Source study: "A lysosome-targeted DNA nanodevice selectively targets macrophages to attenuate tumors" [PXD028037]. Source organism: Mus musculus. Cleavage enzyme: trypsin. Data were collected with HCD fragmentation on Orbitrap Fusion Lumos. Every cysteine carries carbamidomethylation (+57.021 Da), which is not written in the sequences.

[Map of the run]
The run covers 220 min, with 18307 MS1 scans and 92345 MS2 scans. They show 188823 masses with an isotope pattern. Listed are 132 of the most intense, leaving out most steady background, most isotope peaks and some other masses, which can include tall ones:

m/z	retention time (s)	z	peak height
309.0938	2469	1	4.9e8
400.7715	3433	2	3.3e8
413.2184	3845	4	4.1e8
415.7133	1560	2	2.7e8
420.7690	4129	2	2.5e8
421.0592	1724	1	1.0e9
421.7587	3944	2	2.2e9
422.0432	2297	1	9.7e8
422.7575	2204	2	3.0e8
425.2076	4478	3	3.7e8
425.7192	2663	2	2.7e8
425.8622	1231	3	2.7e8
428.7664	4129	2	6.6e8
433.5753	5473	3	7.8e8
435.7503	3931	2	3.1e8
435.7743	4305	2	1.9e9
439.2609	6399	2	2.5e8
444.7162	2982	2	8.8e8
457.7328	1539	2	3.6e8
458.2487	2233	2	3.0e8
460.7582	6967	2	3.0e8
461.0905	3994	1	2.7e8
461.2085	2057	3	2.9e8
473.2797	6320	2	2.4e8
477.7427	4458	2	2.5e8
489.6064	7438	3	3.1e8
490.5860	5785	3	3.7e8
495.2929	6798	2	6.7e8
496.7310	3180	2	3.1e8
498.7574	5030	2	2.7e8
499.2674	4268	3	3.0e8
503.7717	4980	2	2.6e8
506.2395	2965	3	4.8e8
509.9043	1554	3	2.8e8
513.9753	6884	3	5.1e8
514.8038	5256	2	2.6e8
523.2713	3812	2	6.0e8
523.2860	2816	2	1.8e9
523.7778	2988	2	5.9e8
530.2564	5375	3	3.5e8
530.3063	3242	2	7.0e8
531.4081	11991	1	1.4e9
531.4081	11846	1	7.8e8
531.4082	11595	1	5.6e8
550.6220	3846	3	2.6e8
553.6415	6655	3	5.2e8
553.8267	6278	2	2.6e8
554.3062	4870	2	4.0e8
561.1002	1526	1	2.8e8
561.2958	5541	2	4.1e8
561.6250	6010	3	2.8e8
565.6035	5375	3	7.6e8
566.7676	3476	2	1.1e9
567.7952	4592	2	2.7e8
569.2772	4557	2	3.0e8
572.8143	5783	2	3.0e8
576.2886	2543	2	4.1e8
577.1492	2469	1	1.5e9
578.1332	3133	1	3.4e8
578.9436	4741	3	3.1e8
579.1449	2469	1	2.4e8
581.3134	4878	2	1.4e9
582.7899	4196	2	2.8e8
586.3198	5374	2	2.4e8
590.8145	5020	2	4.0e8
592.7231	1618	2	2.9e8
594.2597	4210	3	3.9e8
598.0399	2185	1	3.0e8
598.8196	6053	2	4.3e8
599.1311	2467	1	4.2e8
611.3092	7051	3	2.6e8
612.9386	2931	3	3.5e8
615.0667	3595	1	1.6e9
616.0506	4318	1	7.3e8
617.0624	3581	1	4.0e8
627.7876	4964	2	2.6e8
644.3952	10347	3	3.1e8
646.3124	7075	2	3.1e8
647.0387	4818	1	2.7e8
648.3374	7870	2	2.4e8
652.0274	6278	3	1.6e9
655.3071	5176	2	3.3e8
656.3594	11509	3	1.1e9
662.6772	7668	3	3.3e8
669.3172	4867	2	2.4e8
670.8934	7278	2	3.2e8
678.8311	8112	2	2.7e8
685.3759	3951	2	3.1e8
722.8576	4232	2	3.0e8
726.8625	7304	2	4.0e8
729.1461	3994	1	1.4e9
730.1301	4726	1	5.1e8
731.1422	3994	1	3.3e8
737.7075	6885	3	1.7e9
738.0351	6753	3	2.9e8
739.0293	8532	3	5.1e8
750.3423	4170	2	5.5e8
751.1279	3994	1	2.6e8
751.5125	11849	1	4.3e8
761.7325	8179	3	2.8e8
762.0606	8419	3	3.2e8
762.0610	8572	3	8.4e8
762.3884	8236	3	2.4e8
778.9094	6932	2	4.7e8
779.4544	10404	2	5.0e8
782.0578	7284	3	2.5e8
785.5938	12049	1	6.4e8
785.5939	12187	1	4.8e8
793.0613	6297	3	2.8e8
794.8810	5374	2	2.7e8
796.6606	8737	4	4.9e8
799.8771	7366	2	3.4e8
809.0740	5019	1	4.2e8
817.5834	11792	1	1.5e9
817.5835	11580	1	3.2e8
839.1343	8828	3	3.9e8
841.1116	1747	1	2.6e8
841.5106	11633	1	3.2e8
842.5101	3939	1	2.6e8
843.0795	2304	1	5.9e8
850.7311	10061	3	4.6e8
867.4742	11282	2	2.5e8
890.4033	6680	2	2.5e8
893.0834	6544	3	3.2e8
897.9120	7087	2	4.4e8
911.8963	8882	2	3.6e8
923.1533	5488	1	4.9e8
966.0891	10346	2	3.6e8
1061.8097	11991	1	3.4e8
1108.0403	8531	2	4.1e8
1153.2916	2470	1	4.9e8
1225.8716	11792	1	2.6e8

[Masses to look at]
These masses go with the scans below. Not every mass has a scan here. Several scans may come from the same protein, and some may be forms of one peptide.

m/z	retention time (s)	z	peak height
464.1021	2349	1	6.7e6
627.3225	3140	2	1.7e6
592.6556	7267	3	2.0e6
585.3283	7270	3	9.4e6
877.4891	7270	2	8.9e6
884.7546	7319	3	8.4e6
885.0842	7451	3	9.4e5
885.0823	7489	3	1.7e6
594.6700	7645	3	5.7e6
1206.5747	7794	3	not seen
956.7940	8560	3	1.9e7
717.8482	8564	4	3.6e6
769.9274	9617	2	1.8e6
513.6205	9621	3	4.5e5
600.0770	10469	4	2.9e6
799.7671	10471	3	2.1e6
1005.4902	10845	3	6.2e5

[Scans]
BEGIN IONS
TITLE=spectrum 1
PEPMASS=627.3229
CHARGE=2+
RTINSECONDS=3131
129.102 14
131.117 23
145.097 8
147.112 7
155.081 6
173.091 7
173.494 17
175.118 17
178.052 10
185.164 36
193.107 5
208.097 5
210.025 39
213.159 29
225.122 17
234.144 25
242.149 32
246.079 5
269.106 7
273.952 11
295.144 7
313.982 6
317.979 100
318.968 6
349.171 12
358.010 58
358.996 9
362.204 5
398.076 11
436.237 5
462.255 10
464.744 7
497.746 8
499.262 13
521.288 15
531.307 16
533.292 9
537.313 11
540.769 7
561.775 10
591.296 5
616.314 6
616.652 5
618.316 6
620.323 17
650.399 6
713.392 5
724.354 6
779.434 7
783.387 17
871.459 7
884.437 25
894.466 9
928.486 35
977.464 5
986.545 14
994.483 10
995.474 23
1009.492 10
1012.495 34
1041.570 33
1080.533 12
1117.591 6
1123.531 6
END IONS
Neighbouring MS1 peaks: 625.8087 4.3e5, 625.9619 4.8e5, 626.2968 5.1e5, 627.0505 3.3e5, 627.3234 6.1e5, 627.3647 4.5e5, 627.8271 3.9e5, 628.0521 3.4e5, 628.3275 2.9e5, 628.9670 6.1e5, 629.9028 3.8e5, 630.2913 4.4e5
Interpretation: LQQTYSALN(deam)SK
P(correct): 99%
Source protein: Ras GTPase-activating-like protein IQGAP1 (Iqgap1, Q9JKF1)
Fragment ions:
y1-H2O	129.102
y1	147.112
b2-NH3	225.122
y2	234.144
b2	242.149
y3	349.171
y4	462.255
y9-H2O 2+	497.746
y5	533.292
y10-H2O 2+	561.775
parent-H2O 2+	618.316
y6	620.323
y7	783.387
y8	884.437
y9-H2O	994.483
y9-NH3	995.474
y9	1012.495
y10-NH3	1123.531

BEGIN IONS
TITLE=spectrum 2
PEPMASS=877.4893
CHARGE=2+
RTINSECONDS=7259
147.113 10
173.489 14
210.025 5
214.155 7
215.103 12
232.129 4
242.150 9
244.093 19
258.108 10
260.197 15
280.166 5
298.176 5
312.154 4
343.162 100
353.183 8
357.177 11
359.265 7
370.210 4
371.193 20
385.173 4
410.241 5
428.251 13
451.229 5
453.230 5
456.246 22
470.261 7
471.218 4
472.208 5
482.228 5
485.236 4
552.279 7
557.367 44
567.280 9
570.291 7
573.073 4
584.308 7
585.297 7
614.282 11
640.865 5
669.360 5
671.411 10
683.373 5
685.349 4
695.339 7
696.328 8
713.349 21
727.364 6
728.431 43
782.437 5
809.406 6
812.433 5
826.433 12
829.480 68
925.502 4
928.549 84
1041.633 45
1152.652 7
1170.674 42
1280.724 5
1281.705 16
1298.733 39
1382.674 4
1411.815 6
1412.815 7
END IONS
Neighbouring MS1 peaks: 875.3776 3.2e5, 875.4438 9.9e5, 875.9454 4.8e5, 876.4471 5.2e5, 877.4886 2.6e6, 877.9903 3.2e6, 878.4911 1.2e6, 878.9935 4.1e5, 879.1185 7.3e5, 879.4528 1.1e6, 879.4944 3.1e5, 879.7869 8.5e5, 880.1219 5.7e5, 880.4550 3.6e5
Interpretation: VDQIQEIVTGNPTVIK
P(correct): 99%
Source protein: Ras GTPase-activating-like protein IQGAP1 (Iqgap1, Q9JKF1)
Fragment ions:
y1	147.113
int. QI-CO	214.155
b2	215.103
int. QI	242.150
int. DQ	244.093
int. QE	258.108
y2	260.197
int. PTV-H2O	280.166
int. PTV	298.176
b3	343.162
int. IQE-H2O	353.183
int. DQI	357.177
y3	359.265
int. QIQ	370.210
int. IQE	371.193
a4	428.251
b4	456.246
int. QEIV	470.261
int. DQIQ	485.236
y5	557.367
b5-NH3	567.280
b5	584.308
y12-H2O 2+	640.865
y6	671.411
a6	685.349
b6-H2O	695.339
b6-NH3	696.328
b6	713.349
y7	728.431
b7-NH3	809.406
b7	826.433
y8	829.480
b8	925.502
y9	928.549
y10	1041.633
y11	1170.674
y12-H2O	1280.724
y12-NH3	1281.705
y12	1298.733
y13	1411.815
y13 13C	1412.815

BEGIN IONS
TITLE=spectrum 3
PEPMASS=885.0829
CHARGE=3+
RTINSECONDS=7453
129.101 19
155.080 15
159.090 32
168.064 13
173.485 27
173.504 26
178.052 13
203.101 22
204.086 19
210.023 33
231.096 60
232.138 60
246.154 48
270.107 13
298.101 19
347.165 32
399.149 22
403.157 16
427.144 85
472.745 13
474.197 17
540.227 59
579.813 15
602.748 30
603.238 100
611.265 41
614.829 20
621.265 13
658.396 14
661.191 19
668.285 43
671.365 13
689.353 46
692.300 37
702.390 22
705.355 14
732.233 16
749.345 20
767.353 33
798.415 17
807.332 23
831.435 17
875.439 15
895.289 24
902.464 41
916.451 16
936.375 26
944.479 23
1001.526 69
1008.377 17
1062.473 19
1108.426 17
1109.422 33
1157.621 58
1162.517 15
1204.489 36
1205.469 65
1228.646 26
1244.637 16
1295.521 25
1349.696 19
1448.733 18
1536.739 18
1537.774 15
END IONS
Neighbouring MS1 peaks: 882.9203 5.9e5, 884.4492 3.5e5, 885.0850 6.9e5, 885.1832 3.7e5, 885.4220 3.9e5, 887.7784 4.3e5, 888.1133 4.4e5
Interpretation: TEVSLTLTNKFDVPGDEN(deam)AEMDAR
P(correct): 90%
Source protein: Ras GTPase-activating-like protein IQGAP1 (Iqgap1, Q9JKF1)
Fragment ions:
a2	203.101
b2	231.096
y2	246.154
int. PGD	270.107
int. PGDE	399.149
y11 2+	603.238
y5	621.265
y6	692.300
y7	807.332
y8	936.375
y19 2+	1062.473
y10	1108.426
y21 2+	1162.517
y11	1205.469
b12	1349.696

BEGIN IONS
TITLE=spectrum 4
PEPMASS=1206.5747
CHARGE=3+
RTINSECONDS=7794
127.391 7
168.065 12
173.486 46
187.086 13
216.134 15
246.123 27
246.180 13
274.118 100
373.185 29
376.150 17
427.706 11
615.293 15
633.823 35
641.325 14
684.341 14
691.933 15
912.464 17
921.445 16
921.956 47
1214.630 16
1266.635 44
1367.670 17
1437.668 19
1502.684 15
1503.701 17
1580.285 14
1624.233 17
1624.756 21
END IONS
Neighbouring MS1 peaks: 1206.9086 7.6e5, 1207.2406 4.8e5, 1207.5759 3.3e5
Interpretation: SWVNQMESQTGEASKLPYDVTPEQALSHEEVK
P(correct): 90%
Source protein: Ras GTPase-activating-like protein IQGAP1 (Iqgap1, Q9JKF1)
Fragment ions:
int. SK	216.134
a2	246.123
y2	246.180
b2	274.118
b3	373.185
int. PYD	376.150
b5	615.293
y11 2+	633.823
y5	641.325
y12 2+	684.341
y8	912.464
y16 2+	921.445
y11	1266.635
y12	1367.670

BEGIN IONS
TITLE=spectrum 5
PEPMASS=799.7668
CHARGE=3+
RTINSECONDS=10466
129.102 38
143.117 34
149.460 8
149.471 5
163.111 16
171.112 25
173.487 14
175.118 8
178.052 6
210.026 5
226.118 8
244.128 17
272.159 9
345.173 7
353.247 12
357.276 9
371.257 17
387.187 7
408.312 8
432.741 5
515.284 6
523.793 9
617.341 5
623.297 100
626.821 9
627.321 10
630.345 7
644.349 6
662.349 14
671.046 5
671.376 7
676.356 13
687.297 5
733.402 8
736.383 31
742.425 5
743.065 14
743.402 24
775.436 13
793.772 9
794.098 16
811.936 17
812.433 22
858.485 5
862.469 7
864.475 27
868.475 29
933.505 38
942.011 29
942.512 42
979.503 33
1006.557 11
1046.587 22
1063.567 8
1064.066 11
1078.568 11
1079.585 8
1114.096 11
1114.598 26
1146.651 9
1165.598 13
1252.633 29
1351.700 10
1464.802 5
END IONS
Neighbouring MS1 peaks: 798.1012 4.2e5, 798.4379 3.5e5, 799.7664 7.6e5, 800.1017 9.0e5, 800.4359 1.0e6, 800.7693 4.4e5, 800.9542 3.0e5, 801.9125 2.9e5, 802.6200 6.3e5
Interpretation: AVTDKFLSAIVSSVDKIPYGMR
P(correct): 99%
Source protein: Ras GTPase-activating-like protein IQGAP1 (Iqgap1, Q9JKF1)
Fragment ions:
a2	143.117
b2	171.112
y1	175.118
int. DK	244.128
b3	272.159
b4	387.187
y7 2+	432.741
b5	515.284
b10 2+	523.793
y5	623.297
y11 2+	626.821
y11 2+ 13C	627.321
b6-H2O	644.349
b6	662.349
y12 2+	676.356
y6	736.383
y20 3+	743.065
y20 3+ 13C	743.402
b7	775.436
parent-H2O 3+	793.772
parent-NH3 3+	794.098
y15 2+	811.936
y15 2+ 13C	812.433
b8	862.469
y7	864.475
y16 2+	868.475
b9	933.505
y17 2+	942.011
y17 2+ 13C	942.512
y8	979.503
b10	1046.587
y19 2+	1063.567
y19 2+ 13C	1064.066
y9	1078.568
y20 2+	1114.096
y20 2+ 13C	1114.598
y10	1165.598
y11	1252.633
y12	1351.700
y13	1464.802

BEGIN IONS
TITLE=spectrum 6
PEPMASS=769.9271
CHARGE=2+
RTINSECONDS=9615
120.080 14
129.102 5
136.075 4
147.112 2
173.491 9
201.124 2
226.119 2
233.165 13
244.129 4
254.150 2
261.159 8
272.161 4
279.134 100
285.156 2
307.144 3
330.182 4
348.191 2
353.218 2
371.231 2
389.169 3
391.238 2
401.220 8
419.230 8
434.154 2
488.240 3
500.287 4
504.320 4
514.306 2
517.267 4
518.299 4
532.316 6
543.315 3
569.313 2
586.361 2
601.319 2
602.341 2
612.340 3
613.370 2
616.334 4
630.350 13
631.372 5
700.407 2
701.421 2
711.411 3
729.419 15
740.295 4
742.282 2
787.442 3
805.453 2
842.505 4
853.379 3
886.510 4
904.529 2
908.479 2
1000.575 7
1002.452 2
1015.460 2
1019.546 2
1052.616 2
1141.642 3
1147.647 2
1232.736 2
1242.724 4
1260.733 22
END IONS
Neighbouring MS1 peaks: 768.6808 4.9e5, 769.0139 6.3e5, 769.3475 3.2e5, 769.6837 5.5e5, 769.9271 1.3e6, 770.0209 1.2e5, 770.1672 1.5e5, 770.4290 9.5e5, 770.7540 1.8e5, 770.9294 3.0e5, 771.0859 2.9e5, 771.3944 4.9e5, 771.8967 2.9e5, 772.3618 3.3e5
Interpretation: FLSAIVSSVDKIPY
P(correct): 99%
Source protein: Ras GTPase-activating-like protein IQGAP1 (Iqgap1, Q9JKF1)
Fragment ions:
imm F	120.080
imm Y	136.075
int. LS	201.124
a2	233.165
int. DK	244.129
int. LSA-H2O	254.150
b2	261.159
int. LSA	272.161
y2	279.134
b3-H2O	330.182
b3	348.191
int. SAIV	371.231
int. SSVD	389.169
a4	391.238
b4-H2O	401.220
b4	419.230
a5	504.320
b5-H2O	514.306
b5	532.316
b6-H2O	613.370
b6	631.372
b7-H2O	700.407
b8-H2O	787.442
b8	805.453
b9-H2O	886.510
b9	904.529
y8	908.479
b10	1019.546
b11	1147.647
a12	1232.736
b12-H2O	1242.724
b12	1260.733

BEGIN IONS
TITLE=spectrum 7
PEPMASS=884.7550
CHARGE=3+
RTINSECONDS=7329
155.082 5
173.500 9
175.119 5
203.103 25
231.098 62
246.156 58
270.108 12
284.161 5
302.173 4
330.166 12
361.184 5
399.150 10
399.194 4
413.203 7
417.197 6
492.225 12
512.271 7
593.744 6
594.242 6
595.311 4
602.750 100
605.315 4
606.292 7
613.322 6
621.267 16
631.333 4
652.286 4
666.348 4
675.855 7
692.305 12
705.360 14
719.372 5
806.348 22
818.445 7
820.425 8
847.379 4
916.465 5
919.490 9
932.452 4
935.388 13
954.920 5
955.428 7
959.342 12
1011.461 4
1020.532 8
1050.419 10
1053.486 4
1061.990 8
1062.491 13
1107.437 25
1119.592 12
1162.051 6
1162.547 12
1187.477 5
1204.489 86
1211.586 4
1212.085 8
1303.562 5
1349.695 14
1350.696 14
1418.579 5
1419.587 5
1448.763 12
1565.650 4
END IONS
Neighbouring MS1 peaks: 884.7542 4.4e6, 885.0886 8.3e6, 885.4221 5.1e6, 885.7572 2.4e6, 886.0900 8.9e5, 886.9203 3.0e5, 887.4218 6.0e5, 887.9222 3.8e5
Relative to scan 3, the neutral mass is about 0.98 Da lighter. Shared peaks include that scan's b2, b12, y2, y5 and y6. Shifted by that mass, divided by the ion's charge: that scan's y7 to 806.348, y8 to 935.388, y10 to 1107.437, y11 to 1204.489, y11 2+ to 602.750.
Interpretation: TEVSLTLTNKFDVPGDENAEMDAR
P(correct): 99%
Source protein: Ras GTPase-activating-like protein IQGAP1 (Iqgap1, Q9JKF1)
Fragment ions:
int. PG	155.082
y1	175.119
a2	203.103
b2	231.098
y2	246.156
int. PGD	270.108
a3	302.173
b3	330.166
y3	361.184
int. PGDE	399.150
b4	417.197
y4	492.225
b5-H2O	512.271
y11-H2O 2+	593.744
y11-H2O 2+ 13C	594.242
y11 2+	602.750
b6-H2O	613.322
y5	621.267
b6	631.333
y12 2+	652.286
b12-H2O 2+	666.348
y6	692.305
y7	806.348
y15 2+	847.379
y8	935.388
y17 2+	954.920
y17 2+ 13C	955.428
y18 2+	1011.461
y9	1050.419
y19-NH3 2+	1053.486
y19 2+	1061.990
y19 2+ 13C	1062.491
y10	1107.437
y21 2+	1162.051
y21 2+ 13C	1162.547
y11	1204.489
y22 2+	1211.586
y22 2+ 13C	1212.085
y12	1303.562
b12	1349.695
b12 13C	1350.696
y13	1418.579
y13 13C	1419.587
b13	1448.763
y14	1565.650

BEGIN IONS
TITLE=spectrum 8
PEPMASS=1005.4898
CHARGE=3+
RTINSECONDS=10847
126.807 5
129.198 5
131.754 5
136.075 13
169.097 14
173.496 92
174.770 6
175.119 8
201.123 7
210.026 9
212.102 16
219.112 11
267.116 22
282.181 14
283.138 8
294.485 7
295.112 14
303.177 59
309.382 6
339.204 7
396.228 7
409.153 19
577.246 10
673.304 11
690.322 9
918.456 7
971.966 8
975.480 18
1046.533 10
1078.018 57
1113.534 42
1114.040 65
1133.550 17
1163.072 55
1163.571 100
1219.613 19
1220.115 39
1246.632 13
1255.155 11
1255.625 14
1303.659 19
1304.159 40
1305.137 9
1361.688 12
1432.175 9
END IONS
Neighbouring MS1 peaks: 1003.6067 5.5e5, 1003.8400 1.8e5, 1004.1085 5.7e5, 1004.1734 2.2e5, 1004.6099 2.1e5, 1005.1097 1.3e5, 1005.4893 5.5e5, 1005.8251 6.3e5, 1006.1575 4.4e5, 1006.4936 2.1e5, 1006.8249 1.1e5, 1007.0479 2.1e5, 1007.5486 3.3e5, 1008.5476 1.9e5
Interpretation: YMNPAIVAPDAFDIIDLSAGGQLTTDQR + a sodium ion in place of a proton (+21.982 Da) (site open)
P(correct): 90%
Source protein: Ras GTPase-activating-like protein IQGAP1 (Iqgap1, Q9JKF1)
Fragment ions:
imm Y	136.075
int. PA	169.097
y1	175.119
int. LS	201.123
int. NP	212.102
int. AF	219.112
a2	267.116
int. PAI	282.181
int. NPA	283.138
b2	295.112
y2	303.177
b3	409.153
b5	577.246
b6-NH3	673.304
b6	690.322
y8	918.456
y18 2+	971.966
y9	975.480
y10	1046.533
y20 2+	1078.018
y21 2+	1113.534
y21 2+ 13C	1114.040
y11	1133.550
y22 2+	1163.072
y22 2+ 13C	1163.571
y23 2+	1219.613
y23 2+ 13C	1220.115
y12	1246.632
y24 2+	1255.155
y25 2+	1303.659
y25 2+ 13C	1304.159
y13	1361.688

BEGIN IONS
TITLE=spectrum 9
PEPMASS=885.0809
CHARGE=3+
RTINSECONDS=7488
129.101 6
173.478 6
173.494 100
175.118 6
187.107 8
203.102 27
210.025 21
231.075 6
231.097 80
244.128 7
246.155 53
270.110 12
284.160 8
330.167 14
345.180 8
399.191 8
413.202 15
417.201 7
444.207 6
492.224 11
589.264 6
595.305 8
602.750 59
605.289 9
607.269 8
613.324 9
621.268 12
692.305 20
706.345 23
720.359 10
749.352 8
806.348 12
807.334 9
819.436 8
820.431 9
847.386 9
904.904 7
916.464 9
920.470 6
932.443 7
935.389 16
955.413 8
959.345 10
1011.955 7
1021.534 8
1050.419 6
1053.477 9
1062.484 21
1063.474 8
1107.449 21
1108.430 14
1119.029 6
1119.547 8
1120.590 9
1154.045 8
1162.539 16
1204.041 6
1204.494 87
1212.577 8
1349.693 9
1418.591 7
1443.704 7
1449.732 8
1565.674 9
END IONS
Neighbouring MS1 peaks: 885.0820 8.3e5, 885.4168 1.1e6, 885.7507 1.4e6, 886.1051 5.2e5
Same precursor as scan 3. A modification may sit on another residue here, which would move the fragments between the two sites. Shared peaks include that scan's b2, y2, y5, y6, y19 2+ and y21 2+.
Interpretation: TEVSLTLTN(deam)KFDVPGDENAEMDAR
P(correct): 98%
Source protein: Ras GTPase-activating-like protein IQGAP1 (Iqgap1, Q9JKF1)
Fragment ions:
y1	175.118
int. VS	187.107
a2	203.102
b2	231.097
int. N(deam)K	244.128
y2	246.155
int. PGD	270.110
b3	330.167
int. TN(deam)K	345.180
b4-H2O	399.191
b4	417.201
y4	492.224
y11 2+	602.750
b6-H2O	613.324
y5	621.268
y6	692.305
y7	806.348
y15 2+	847.386
y16 2+	904.904
y8	935.389
y17 2+	955.413
y18 2+	1011.955
y9	1050.419
y19-H2O 2+	1053.477
y19 2+	1062.484
y10	1107.449
y20 2+	1119.029
y21-NH3 2+	1154.045
y21 2+	1162.539
y11	1204.494
y13	1418.591
b13	1449.732
y14	1565.674

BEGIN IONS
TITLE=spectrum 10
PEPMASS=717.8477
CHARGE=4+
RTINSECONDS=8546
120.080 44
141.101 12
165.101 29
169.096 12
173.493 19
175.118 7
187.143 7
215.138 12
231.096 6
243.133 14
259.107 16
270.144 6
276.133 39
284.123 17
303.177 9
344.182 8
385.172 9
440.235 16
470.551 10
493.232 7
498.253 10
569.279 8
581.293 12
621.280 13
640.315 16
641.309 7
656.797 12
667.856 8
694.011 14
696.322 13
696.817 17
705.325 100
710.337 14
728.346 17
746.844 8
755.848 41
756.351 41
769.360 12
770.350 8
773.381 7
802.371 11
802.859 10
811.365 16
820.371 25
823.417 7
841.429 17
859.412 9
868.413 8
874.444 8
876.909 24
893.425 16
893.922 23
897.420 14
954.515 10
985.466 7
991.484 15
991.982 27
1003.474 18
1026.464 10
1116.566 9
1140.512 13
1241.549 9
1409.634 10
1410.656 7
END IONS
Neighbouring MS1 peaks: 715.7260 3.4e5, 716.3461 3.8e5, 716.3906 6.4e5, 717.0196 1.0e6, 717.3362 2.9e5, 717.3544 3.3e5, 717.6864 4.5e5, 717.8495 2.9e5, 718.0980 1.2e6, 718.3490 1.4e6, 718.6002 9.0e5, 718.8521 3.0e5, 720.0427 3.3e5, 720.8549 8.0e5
Interpretation: FQPGETLTEILETPATNEQEAEHQR
P(correct): 99%
Source protein: Ras GTPase-activating-like protein IQGAP1 (Iqgap1, Q9JKF1)
Fragment ions:
imm F	120.080
int. PA-CO	141.101
int. PA	169.096
y1	175.118
int. TL-CO	187.143
int. TL	215.138
int. ET	231.096
int. EI	243.133
b2-NH3	259.107
int. TPA	270.144
b2	276.133
int. PGE	284.123
y2	303.177
int. ETL	344.182
int. PGET	385.172
y3	440.235
y12 3+	470.551
int. PGETL	498.253
y4	569.279
y10 2+	621.280
y5	640.315
y11 2+	656.797
y12-H2O 2+	696.322
y12-NH3 2+	696.817
y12 2+	705.325
y13-H2O 2+	746.844
y13 2+	755.848
b7-NH3	756.351
y6	769.360
b7	773.381
y14-H2O 2+	811.365
y14 2+	820.371
y15 2+	876.909
y7	897.420
b9-H2O	985.466
b9	1003.474
y8	1026.464
b10	1116.566
y9	1140.512
y10	1241.549
y12	1409.634

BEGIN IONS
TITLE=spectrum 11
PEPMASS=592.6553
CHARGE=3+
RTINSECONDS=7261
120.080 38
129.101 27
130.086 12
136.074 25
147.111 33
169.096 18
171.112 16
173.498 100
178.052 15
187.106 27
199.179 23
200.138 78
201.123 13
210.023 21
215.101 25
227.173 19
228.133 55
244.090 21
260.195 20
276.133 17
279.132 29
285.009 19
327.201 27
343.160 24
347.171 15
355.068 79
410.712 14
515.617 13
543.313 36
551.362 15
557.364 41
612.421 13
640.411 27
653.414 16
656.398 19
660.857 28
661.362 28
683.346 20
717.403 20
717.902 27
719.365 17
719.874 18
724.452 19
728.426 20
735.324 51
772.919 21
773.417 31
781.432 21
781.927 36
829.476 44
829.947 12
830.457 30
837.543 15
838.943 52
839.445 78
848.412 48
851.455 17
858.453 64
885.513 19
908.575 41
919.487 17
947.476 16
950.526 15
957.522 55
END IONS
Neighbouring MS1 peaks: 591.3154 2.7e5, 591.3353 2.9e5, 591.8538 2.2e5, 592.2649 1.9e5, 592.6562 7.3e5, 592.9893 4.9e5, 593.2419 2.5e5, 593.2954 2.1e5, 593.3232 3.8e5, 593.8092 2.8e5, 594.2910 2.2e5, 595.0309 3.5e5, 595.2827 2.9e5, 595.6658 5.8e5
Compared with scan 2, this peptide measures about 21.98 Da heavier. The peaks in common include that scan's b2, b3, y1, y2, y5, y7 and y8. Shifted by that mass: scan 2's b6 to 735.324, b7 to 848.412, b8 to 947.476.
Interpretation: VDQIQEIVTGNPTVIK with a sodium ion in place of a proton (+21.982 Da); the site is not settled
P(correct): 90%
Source protein: Ras GTPase-activating-like protein IQGAP1 (Iqgap1, Q9JKF1)
Fragment ions:
y1-H2O	129.101
y1-NH3	130.086
y1	147.111
a2	187.106
b2	215.101
y2	260.195
y6-H2O 2+	327.201
b3	343.160
y5	557.364
y12 2+	660.857
y12 2+ 13C	661.362
y13 2+	717.403
y13 2+ 13C	717.902
y7	728.426
b6	735.324
y14-NH3 2+	772.919
y14-NH3 2+ 13C	773.417
y14 2+	781.432
y14 2+ 13C	781.927
y8	829.476
y15 2+	838.943
y15 2+ 13C	839.445
b7	848.412
a8	919.487
b8	947.476

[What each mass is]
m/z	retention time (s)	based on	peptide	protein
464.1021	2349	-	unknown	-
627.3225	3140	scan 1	LQQTYSALN(deam)SK	Iqgap1
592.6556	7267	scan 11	VDQIQEIVTGNPTVIK plus a sodium ion in place of a proton (+21.982 Da), site not determined	Iqgap1
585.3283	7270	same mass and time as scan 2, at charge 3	VDQIQEIVTGNPTVIK	Iqgap1
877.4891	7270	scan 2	VDQIQEIVTGNPTVIK	Iqgap1
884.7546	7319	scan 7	TEVSLTLTNKFDVPGDENAEMDAR	Iqgap1
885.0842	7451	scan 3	TEVSLTLTNKFDVPGDEN(deam)AEMDAR	Iqgap1
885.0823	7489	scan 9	TEVSLTLTN(deam)KFDVPGDENAEMDAR	Iqgap1
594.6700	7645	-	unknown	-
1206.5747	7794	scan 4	SWVNQMESQTGEASKLPYDVTPEQALSHEEVK	Iqgap1
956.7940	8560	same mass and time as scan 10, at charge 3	FQPGETLTEILETPATNEQEAEHQR	Iqgap1
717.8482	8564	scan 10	FQPGETLTEILETPATNEQEAEHQR	Iqgap1
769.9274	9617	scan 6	FLSAIVSSVDKIPY	Iqgap1
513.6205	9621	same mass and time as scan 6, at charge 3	FLSAIVSSVDKIPY	Iqgap1
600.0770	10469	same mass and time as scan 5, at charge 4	AVTDKFLSAIVSSVDKIPYGMR	Iqgap1
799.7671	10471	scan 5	AVTDKFLSAIVSSVDKIPYGMR	Iqgap1
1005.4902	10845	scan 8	YMNPAIVAPDAFDIIDLSAGGQLTTDQR and a sodium ion in place of a proton (+21.982 Da), position not fixed by the fragments	Iqgap1

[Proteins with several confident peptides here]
- Scans 1, 2, 3, 4, 5, 6, 7, 8, 9, 10 and 11: 8 peptides of Ras GTPase-activating-like protein IQGAP1 (Iqgap1, Q9JKF1). These scans cover residues 1038-1053, 1097-1128, 1140-1161, 1195-1222, 1359-1382, 1398-1422 and 1506-1516 of its 1657 residues.